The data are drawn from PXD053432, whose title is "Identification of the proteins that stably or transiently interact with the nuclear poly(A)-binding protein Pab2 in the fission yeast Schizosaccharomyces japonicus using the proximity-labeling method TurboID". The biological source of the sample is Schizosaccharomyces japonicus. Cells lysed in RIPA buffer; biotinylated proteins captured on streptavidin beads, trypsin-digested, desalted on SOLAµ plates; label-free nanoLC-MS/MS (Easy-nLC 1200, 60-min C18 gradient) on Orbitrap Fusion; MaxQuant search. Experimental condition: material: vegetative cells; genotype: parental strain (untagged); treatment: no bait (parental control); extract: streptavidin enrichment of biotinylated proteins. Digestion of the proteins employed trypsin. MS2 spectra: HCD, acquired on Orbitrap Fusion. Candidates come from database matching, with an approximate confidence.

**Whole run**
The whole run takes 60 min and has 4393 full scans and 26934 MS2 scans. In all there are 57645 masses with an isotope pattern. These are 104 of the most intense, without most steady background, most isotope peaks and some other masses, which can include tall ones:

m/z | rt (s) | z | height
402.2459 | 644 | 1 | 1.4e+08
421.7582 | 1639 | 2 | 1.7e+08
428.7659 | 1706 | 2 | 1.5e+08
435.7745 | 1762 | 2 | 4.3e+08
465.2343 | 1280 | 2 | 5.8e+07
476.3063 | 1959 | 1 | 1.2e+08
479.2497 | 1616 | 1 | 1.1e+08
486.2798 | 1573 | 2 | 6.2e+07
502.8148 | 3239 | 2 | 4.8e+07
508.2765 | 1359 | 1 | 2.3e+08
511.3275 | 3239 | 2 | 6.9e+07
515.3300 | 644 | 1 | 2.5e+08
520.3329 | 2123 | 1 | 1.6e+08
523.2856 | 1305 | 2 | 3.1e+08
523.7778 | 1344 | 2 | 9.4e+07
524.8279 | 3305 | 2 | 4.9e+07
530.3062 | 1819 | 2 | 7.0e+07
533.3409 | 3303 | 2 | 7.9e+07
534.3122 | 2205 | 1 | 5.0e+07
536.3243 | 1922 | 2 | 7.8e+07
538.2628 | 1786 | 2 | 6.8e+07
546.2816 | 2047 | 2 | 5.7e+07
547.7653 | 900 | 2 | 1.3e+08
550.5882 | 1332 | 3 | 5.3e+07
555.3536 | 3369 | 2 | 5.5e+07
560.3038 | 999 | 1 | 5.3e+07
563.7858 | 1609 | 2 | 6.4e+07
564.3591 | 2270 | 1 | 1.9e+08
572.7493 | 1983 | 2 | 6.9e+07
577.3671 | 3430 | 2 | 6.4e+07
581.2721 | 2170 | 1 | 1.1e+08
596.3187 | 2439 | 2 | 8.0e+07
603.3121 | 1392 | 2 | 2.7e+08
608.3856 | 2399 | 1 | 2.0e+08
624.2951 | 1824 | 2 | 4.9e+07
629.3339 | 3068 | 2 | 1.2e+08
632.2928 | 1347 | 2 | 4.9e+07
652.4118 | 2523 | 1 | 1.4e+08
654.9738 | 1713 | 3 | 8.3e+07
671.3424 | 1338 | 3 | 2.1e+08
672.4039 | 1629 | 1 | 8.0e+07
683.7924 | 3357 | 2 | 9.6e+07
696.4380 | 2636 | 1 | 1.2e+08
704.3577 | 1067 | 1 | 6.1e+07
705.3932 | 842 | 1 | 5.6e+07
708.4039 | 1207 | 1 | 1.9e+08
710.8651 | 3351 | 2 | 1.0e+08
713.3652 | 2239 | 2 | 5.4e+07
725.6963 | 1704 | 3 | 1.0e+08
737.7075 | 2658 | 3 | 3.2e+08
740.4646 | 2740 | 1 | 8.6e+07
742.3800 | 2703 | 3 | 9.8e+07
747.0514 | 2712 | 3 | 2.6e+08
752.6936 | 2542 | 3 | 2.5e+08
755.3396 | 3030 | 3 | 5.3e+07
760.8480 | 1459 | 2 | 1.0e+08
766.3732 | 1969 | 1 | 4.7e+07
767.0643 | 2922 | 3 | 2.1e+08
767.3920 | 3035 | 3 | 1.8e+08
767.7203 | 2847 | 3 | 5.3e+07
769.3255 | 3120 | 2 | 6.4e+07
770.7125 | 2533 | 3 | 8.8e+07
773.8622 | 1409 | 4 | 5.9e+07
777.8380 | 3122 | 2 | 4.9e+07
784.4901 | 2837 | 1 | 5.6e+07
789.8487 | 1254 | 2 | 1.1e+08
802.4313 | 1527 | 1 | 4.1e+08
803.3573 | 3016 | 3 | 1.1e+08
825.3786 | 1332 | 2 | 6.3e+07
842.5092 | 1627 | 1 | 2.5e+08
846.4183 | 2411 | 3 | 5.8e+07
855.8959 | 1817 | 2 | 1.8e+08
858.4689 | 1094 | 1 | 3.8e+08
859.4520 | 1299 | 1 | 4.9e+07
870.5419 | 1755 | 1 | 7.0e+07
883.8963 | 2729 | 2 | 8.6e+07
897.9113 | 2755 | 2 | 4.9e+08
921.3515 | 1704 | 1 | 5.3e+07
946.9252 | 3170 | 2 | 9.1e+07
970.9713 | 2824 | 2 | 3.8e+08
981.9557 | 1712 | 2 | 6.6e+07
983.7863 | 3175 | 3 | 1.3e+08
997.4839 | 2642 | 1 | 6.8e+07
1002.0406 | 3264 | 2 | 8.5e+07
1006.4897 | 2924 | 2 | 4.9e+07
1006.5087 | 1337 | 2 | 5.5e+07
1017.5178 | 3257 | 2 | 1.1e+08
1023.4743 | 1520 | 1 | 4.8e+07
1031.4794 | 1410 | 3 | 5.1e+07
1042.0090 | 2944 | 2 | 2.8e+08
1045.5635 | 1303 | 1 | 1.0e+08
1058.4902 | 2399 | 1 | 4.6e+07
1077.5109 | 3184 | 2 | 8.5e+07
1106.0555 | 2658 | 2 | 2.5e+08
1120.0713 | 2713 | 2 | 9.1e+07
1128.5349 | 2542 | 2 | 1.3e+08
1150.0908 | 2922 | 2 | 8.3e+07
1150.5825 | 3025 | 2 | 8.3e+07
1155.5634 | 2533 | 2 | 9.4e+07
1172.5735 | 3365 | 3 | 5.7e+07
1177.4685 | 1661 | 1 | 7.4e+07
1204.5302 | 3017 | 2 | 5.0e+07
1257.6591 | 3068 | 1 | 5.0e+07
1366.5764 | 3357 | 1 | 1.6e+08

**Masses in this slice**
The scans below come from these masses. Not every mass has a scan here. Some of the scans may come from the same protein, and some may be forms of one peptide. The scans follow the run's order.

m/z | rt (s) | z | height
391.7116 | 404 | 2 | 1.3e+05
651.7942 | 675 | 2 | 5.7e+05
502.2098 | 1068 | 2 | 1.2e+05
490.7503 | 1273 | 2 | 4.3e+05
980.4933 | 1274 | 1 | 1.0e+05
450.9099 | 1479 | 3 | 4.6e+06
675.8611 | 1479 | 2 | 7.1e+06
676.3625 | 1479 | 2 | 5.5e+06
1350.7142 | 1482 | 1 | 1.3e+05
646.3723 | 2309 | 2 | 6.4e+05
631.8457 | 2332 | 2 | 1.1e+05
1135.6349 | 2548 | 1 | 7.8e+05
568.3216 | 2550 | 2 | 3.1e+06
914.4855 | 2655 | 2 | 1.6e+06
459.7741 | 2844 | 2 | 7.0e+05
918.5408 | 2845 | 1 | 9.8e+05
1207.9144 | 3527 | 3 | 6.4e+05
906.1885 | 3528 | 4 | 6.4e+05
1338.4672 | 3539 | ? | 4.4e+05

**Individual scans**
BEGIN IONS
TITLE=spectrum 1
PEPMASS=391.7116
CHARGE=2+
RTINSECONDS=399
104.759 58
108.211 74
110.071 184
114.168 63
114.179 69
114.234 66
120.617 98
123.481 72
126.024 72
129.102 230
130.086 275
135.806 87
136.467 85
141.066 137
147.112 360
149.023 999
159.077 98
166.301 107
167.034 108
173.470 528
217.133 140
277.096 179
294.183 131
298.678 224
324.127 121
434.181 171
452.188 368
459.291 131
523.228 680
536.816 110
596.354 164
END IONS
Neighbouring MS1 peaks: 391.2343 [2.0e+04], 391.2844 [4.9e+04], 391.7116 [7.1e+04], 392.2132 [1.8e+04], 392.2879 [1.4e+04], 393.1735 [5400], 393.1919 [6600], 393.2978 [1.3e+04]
Sequence: ADHQAIK, 0.80
Protein: Small ribosomal subunit protein uS2B (rps0b, B6K1S2), if the peptide is right
Assigned peaks: 110.071 = Imm-H; 129.102 = y(1)-18; 130.086 = y(1)-17; 147.112 = y(1); 159.077 = a(2); 298.678 = y(5)^2; 324.127 = b(3); 434.181 = b(4)-18; 452.188 = b(4); 459.291 = y(4); 523.228 = b(5); 596.354 = y(5)

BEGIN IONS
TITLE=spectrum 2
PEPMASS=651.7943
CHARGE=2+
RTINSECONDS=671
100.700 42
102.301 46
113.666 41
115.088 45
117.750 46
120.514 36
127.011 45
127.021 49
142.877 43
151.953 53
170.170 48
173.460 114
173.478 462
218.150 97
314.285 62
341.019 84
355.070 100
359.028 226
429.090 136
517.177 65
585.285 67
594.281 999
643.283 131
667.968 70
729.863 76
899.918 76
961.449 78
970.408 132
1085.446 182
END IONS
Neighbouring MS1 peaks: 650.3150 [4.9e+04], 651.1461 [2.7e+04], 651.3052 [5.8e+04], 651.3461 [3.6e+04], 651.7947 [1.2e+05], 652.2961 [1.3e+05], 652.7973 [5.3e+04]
Sequence: DPEAEREEEAK, 0.40
Protein: Small ribosomal subunit protein uS2B (rps0b, B6K1S2), if the peptide is right
Assigned peaks: 218.150 = y(2); 585.285 = y(10)-18^2; 594.281 = y(10)^2; 643.283 = parent-17^2; 961.449 = y(8); 1085.446 = b(9)

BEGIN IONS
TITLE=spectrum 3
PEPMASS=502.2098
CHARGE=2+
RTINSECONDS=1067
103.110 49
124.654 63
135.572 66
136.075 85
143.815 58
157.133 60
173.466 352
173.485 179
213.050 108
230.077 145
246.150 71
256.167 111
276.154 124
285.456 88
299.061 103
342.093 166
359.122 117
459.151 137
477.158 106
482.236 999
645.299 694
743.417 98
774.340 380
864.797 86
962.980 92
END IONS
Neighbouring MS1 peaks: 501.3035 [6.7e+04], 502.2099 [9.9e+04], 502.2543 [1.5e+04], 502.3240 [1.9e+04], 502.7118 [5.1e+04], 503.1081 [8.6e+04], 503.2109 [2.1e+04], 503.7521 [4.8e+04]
Sequence: DNEYGYSR, 0.75
Protein: Glyceraldehyde-3-phosphate dehydrogenase (SJAG_06622, T0S0Y2), if the peptide is right
Assigned peaks: 136.075 = Imm-Y; 213.050 = b(2)-17; 230.077 = b(2); 342.093 = b(3)-17; 359.122 = b(3); 482.236 = y(4); 645.299 = y(5); 774.340 = y(6)

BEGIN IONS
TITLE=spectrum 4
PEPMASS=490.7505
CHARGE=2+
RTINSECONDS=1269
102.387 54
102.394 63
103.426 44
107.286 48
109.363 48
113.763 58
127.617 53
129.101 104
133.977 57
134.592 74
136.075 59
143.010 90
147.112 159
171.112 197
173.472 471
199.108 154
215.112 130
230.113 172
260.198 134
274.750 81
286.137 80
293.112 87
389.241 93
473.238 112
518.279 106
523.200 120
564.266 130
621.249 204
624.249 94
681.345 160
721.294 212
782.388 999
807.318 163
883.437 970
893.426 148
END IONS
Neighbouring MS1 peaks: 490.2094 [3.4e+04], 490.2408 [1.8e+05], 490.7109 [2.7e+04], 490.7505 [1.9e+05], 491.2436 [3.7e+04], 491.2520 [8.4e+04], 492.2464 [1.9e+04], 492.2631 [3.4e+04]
Sequence: PTTYEEIK, 0.99
Protein: Glyceraldehyde-3-phosphate dehydrogenase (SJAG_06622, T0S0Y2)
Assigned peaks: 129.101 = y(1)-18; 136.075 = Imm-Y; 147.112 = y(1); 171.112 = a(2); 199.108 = b(2); 260.198 = y(2); 293.112 = internal-YE; 389.241 = y(3); 518.279 = y(4); 523.200 = internal-TYEE; 681.345 = y(5); 721.294 = b(6); 782.388 = y(6); 883.437 = y(7)

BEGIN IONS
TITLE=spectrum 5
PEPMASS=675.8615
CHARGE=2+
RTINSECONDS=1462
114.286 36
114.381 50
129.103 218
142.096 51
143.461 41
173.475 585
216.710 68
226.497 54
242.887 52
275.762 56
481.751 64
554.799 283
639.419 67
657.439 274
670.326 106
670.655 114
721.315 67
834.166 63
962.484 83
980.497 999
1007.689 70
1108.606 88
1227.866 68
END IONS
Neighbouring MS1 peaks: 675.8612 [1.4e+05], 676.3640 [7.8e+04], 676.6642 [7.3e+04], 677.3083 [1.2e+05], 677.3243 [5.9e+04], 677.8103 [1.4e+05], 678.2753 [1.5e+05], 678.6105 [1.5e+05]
Sequence: LEKPTTYEEIK, 0.90
Protein: Glyceraldehyde-3-phosphate dehydrogenase (SJAG_06622, T0S0Y2)
Assigned peaks: 129.103 = y(1)-18; 481.751 = b(8)^2; 554.799 = y(9)^2; 962.484 = b(8); 980.497 = y(8); 1108.606 = y(9)

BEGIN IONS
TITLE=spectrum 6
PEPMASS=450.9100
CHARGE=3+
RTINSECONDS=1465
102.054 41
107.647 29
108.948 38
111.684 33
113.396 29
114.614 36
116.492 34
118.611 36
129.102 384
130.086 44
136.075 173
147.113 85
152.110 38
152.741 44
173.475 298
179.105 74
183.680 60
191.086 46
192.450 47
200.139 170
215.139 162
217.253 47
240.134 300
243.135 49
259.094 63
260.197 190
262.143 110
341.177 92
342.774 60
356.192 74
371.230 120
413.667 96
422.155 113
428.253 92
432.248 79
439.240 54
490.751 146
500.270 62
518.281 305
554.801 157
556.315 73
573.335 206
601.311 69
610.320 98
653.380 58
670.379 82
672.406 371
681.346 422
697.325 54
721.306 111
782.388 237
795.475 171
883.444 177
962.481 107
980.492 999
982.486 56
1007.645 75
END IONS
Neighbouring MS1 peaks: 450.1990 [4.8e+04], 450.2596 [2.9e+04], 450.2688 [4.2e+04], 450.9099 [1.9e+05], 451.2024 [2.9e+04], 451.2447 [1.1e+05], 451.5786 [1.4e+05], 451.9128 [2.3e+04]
Same neutral mass as scan 5, in a different charge state and at about the same time. Shared peaks include scan 5's b(8), y(8) and y(9)^2.
Sequence: LEKPTTYEEIK, 0.99
Protein: Glyceraldehyde-3-phosphate dehydrogenase (SJAG_06622, T0S0Y2)
Assigned peaks: 102.054 = Imm-E; 129.102 = y(1)-18; 130.086 = y(1)-17; 136.075 = Imm-Y; 147.113 = y(1); 215.139 = a(2); 243.135 = b(2); 259.094 = internal-EE; 260.197 = y(2); 341.177 = y(5)^2; 371.230 = b(3); 422.155 = internal-YEE; 428.253 = internal-KPTT; 490.751 = y(8)^2; 500.270 = y(4)-18; 518.281 = y(4); 554.801 = y(9)^2; 610.320 = y(10)-18^2; 670.379 = b(6); 681.346 = y(5); 721.306 = internal-PTTYEE; 782.388 = y(6); 883.444 = y(7); 962.481 = b(8); 980.492 = y(8)

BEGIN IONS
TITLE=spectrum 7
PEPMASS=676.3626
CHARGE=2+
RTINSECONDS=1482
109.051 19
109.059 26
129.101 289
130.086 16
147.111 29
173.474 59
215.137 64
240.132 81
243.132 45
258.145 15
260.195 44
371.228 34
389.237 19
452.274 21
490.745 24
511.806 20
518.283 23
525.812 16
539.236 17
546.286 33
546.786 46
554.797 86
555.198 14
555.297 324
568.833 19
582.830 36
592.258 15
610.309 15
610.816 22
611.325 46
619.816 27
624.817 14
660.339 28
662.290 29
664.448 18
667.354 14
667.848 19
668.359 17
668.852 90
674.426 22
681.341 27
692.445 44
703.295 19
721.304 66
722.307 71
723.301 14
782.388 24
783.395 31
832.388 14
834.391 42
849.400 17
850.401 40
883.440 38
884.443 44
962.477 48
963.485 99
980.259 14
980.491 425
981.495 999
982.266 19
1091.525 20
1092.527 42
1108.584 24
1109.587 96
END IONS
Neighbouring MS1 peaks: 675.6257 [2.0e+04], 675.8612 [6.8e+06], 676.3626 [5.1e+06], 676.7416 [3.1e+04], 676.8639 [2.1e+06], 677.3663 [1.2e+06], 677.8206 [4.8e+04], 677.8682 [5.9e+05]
Sequence: LEKPTTYEEIK with an M+1 precursor, 0.99
Protein: Glyceraldehyde-3-phosphate dehydrogenase (SJAG_06622, T0S0Y2)
Assigned peaks: 129.101 = y(1)-18; 130.086 = y(1)-17; 147.111 = y(1); 215.137 = a(2); 243.132 = b(2); 260.195 = y(2); 371.228 = b(3); 389.237 = y(3); 490.745 = y(8)^2; 518.283 = y(4); 546.286 = y(9)-17^2; 546.786 = y(9)-17^2 isotope; 554.797 = y(9)^2; 555.297 = y(9)^2 isotope; 592.258 = internal-PTTYE; 610.309 = y(10)-18^2; 610.816 = y(10)-18^2 isotope; 667.354 = parent-17^2; 681.341 = y(5); 721.304 = internal-PTTYEE; 722.307 = internal-PTTYEE isotope; 782.388 = y(6); 783.395 = y(6) isotope; 883.440 = y(7); 884.443 = y(7) isotope; 962.477 = b(8); 963.485 = b(8) isotope; 980.491 = y(8); 981.495 = y(8) isotope; 1091.525 = b(9); 1092.527 = b(9) isotope; 1108.584 = y(9); 1109.587 = y(9) isotope

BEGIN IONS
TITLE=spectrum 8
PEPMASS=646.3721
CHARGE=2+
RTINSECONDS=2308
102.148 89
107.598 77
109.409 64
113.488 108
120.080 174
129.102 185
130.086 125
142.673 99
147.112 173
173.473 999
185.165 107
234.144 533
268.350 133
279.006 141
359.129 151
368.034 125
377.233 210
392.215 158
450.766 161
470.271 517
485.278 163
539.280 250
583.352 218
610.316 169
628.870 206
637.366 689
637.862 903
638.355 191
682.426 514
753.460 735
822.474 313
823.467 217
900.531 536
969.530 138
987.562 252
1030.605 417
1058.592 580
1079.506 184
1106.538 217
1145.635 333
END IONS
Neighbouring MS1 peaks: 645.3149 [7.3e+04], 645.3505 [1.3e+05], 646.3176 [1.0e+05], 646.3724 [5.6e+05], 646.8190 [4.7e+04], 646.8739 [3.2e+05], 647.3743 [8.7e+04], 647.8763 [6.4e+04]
Sequence: RVVDLVAFSASK, 0.99
Protein: Glyceraldehyde-3-phosphate dehydrogenase (SJAG_06622, T0S0Y2)
Assigned peaks: 120.080 = Imm-F; 129.102 = y(1)-18; 130.086 = y(1)-17; 147.112 = y(1); 234.144 = y(2); 377.233 = b(7)^2; 392.215 = y(4); 450.766 = b(8)^2; 470.271 = b(4); 485.278 = b(9)-18^2; 539.280 = y(5); 583.352 = b(5); 610.316 = y(6); 637.366 = parent-18^2; 637.862 = parent-17^2; 682.426 = b(6); 753.460 = b(7); 822.474 = y(8); 900.531 = b(8); 987.562 = b(9); 1030.605 = a(10); 1058.592 = b(10); 1145.635 = b(11)

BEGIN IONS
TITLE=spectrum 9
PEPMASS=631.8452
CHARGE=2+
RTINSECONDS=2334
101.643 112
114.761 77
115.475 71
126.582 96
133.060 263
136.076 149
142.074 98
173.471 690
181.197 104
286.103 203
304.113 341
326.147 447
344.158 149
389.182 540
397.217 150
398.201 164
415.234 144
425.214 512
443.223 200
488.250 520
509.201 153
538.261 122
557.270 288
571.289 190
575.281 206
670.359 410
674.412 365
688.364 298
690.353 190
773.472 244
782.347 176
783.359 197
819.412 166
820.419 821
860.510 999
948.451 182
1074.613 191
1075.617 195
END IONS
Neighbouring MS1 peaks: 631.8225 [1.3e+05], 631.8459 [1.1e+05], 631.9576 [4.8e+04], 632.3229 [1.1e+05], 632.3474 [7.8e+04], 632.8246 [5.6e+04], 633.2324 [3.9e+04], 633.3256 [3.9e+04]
Sequence: TSDVSVVDLTVK, 0.99
Protein: Glyceraldehyde-3-phosphate dehydrogenase (SJAG_06622, T0S0Y2)
Assigned peaks: 286.103 = b(3)-18; 304.113 = b(3); 674.412 = y(6); 688.364 = b(7); 773.472 = y(7); 860.510 = y(8); 1074.613 = y(10); 1075.617 = y(10) isotope

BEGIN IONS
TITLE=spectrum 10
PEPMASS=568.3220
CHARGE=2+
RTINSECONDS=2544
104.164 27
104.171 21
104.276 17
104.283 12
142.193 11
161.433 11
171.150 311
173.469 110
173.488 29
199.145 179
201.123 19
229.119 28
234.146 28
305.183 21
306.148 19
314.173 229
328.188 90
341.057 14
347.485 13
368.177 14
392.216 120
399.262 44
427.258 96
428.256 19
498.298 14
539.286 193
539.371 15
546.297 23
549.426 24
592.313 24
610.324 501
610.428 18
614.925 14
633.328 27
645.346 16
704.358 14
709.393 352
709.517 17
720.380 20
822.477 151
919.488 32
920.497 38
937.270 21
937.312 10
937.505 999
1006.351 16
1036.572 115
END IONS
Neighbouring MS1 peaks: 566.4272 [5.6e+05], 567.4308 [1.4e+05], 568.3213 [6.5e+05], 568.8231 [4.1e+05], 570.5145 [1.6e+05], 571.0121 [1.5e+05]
Against scan 8, this peptide measures about 156.10 Da lighter. Recurring here: scan 8's y(2), y(4), y(5), y(6) and y(8). Shifted by that mass: scan 8's b(4) to 314.173 (b(3) here), b(5) to 427.258 (b(4) here).
Sequence: VVDLVAFSASK, 0.99
Protein: Glyceraldehyde-3-phosphate dehydrogenase (SJAG_06622, T0S0Y2)
Assigned peaks: 171.150 = a(2); 199.145 = b(2); 201.123 = internal-DL-28; 229.119 = internal-DL; 234.146 = y(2); 305.183 = y(3); 306.148 = internal-AFS; 314.173 = b(3); 328.188 = internal-VDL; 392.216 = y(4); 399.262 = a(4); 427.258 = b(4); 539.286 = y(5); 592.313 = y(6)-18; 610.324 = y(6); 709.393 = y(7); 822.477 = y(8); 919.488 = y(9)-18; 937.505 = y(9); 1036.572 = y(10)

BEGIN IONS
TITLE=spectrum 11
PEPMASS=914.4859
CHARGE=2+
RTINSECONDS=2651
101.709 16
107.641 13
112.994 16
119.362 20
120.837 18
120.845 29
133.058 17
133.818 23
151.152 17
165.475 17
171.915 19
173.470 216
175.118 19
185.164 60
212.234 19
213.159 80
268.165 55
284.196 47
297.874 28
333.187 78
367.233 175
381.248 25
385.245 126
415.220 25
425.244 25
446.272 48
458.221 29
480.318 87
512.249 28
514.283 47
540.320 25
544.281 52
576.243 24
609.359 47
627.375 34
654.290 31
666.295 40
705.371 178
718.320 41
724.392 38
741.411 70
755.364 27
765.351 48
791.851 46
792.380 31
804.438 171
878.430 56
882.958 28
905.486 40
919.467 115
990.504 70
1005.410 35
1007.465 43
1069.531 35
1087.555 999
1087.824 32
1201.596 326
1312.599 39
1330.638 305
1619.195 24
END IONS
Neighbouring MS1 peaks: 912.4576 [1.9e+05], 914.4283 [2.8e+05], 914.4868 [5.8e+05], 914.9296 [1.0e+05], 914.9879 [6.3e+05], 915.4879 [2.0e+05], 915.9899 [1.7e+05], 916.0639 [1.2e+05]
Sequence: VIATIENPADVC[+57.0215]VISAR, 0.99
Protein: Small ribosomal subunit protein uS2B (rps0b, B6K1S2)
Assigned peaks: 175.118 = y(1); 185.164 = a(2); 213.159 = b(2); 284.196 = b(3); 333.187 = y(3); 367.233 = b(4)-18; 385.245 = b(4); 415.220 = internal-ATIE; 446.272 = y(4); 458.221 = internal-TIEN; 480.318 = b(5)-18; 544.281 = y(10)^2; 609.359 = b(6)-18; 627.375 = b(6); 705.371 = y(6); 724.392 = b(7)-17; 741.411 = b(7); 804.438 = y(7); 905.486 = parent-18^2; 919.467 = y(8); 990.504 = y(9); 1087.555 = y(10); 1201.596 = y(11); 1330.638 = y(12)

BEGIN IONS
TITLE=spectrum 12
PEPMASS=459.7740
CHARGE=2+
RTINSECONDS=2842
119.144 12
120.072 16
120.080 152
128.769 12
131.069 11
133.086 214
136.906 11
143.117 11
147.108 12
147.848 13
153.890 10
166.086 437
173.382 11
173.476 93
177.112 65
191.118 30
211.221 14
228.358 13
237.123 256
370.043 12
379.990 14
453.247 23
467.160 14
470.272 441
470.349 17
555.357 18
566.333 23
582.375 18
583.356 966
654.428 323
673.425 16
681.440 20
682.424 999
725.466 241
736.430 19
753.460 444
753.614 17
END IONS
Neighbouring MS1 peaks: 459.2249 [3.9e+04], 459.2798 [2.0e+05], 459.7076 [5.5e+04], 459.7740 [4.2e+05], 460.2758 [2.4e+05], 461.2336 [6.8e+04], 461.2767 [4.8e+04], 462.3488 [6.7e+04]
Compared with scan 8, the neutral mass is about 373.20 Da lighter. Recurring here: scan 8's b(4), b(5), b(6) and b(7). Shifted by that mass: scan 8's y(5) to 166.086 (y(1) here), y(6) to 237.123 (y(2) here).
Sequence: RVVDLVAF, 0.98
Protein: Glyceraldehyde-3-phosphate dehydrogenase (SJAG_06622, T0S0Y2)
Assigned peaks: 120.080 = Imm-F; 166.086 = y(1); 237.123 = y(2); 453.247 = b(4)-17; 470.272 = b(4); 555.357 = a(5); 566.333 = b(5)-17; 583.356 = b(5); 654.428 = a(6); 682.424 = b(6); 725.466 = a(7); 736.430 = b(7)-17; 753.460 = b(7)

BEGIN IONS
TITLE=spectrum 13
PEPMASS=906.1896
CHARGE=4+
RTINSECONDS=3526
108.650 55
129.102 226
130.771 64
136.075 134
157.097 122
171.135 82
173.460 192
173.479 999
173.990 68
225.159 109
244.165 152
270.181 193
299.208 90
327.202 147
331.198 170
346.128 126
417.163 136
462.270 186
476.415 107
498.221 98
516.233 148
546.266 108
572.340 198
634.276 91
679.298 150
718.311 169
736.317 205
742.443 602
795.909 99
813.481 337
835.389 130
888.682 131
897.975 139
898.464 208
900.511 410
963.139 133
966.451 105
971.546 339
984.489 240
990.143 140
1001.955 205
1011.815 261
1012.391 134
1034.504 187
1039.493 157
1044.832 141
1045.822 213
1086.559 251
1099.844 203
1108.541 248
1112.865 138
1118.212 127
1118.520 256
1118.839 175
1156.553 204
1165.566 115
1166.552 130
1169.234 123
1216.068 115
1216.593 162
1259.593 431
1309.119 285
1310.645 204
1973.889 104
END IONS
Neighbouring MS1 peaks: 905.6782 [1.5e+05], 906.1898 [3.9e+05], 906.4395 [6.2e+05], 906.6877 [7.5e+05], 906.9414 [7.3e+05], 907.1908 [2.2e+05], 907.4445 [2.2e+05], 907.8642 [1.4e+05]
Sequence: GVLGYTEDAVVSTDFTGDHHSSIFDASAGIQLSPK, 0.99
Protein: Glyceraldehyde-3-phosphate dehydrogenase (SJAG_06622, T0S0Y2)
Assigned peaks: 129.102 = a(2); 136.075 = Imm-Y; 157.097 = b(2); 244.165 = y(2); 270.181 = b(3); 299.208 = a(4); 327.202 = b(4); 331.198 = y(3); 417.163 = internal-TEDA; 572.340 = y(5); 742.443 = y(7); 813.481 = y(8); 835.389 = b(8); 897.975 = y(17)^2; 900.511 = y(9); 971.546 = y(10); 1034.504 = y(20)^2; 1044.832 = y(30)^3; 1086.559 = y(11); 1156.553 = y(22)-18^2; 1165.566 = y(22)^2; 1216.068 = y(23)^2; 1259.593 = y(24)^2; 1309.119 = y(25)^2

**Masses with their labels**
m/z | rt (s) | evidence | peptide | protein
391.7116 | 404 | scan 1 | ADHQAIK (uncertain) | rps0b, if the peptide is right
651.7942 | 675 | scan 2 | DPEAEREEEAK (only a guess) | rps0b, if the peptide is right
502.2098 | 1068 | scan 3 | DNEYGYSR (uncertain) | Glyceraldehyde-3-phosphate dehydrogenase (T0S0Y2), if the peptide is right
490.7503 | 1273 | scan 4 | PTTYEEIK | Glyceraldehyde-3-phosphate dehydrogenase (T0S0Y2)
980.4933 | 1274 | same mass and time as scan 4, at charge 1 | PTTYEEIK | Glyceraldehyde-3-phosphate dehydrogenase (T0S0Y2)
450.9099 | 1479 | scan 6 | LEKPTTYEEIK | Glyceraldehyde-3-phosphate dehydrogenase (T0S0Y2)
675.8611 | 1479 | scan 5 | LEKPTTYEEIK | Glyceraldehyde-3-phosphate dehydrogenase (T0S0Y2)
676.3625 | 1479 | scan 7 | LEKPTTYEEIK with an M+1 precursor | Glyceraldehyde-3-phosphate dehydrogenase (T0S0Y2)
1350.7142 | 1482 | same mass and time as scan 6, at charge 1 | LEKPTTYEEIK | Glyceraldehyde-3-phosphate dehydrogenase (T0S0Y2)
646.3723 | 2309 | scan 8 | RVVDLVAFSASK | Glyceraldehyde-3-phosphate dehydrogenase (T0S0Y2)
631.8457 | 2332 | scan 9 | TSDVSVVDLTVK | Glyceraldehyde-3-phosphate dehydrogenase (T0S0Y2)
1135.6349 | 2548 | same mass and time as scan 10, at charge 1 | VVDLVAFSASK | Glyceraldehyde-3-phosphate dehydrogenase (T0S0Y2)
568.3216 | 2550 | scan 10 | VVDLVAFSASK | Glyceraldehyde-3-phosphate dehydrogenase (T0S0Y2)
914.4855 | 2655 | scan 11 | VIATIENPADVC[+57.0215]VISAR | rps0b
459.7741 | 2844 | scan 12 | RVVDLVAF | Glyceraldehyde-3-phosphate dehydrogenase (T0S0Y2)
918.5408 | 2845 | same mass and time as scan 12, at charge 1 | RVVDLVAF | Glyceraldehyde-3-phosphate dehydrogenase (T0S0Y2)
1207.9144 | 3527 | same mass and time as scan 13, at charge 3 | GVLGYTEDAVVSTDFTGDHHSSIFDASAGIQLSPK | Glyceraldehyde-3-phosphate dehydrogenase (T0S0Y2)
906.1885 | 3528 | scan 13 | GVLGYTEDAVVSTDFTGDHHSSIFDASAGIQLSPK | Glyceraldehyde-3-phosphate dehydrogenase (T0S0Y2)
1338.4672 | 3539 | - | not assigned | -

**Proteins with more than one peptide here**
- Scans 4, 5, 6, 7, 8, 9, 10, 12 and 13: 7 peptides of Glyceraldehyde-3-phosphate dehydrogenase (SJAG_06622, T0S0Y2). These scans cover residues 237-259, 272-306 and 323-334 of its 336 residues. Scan 3 may belong here too.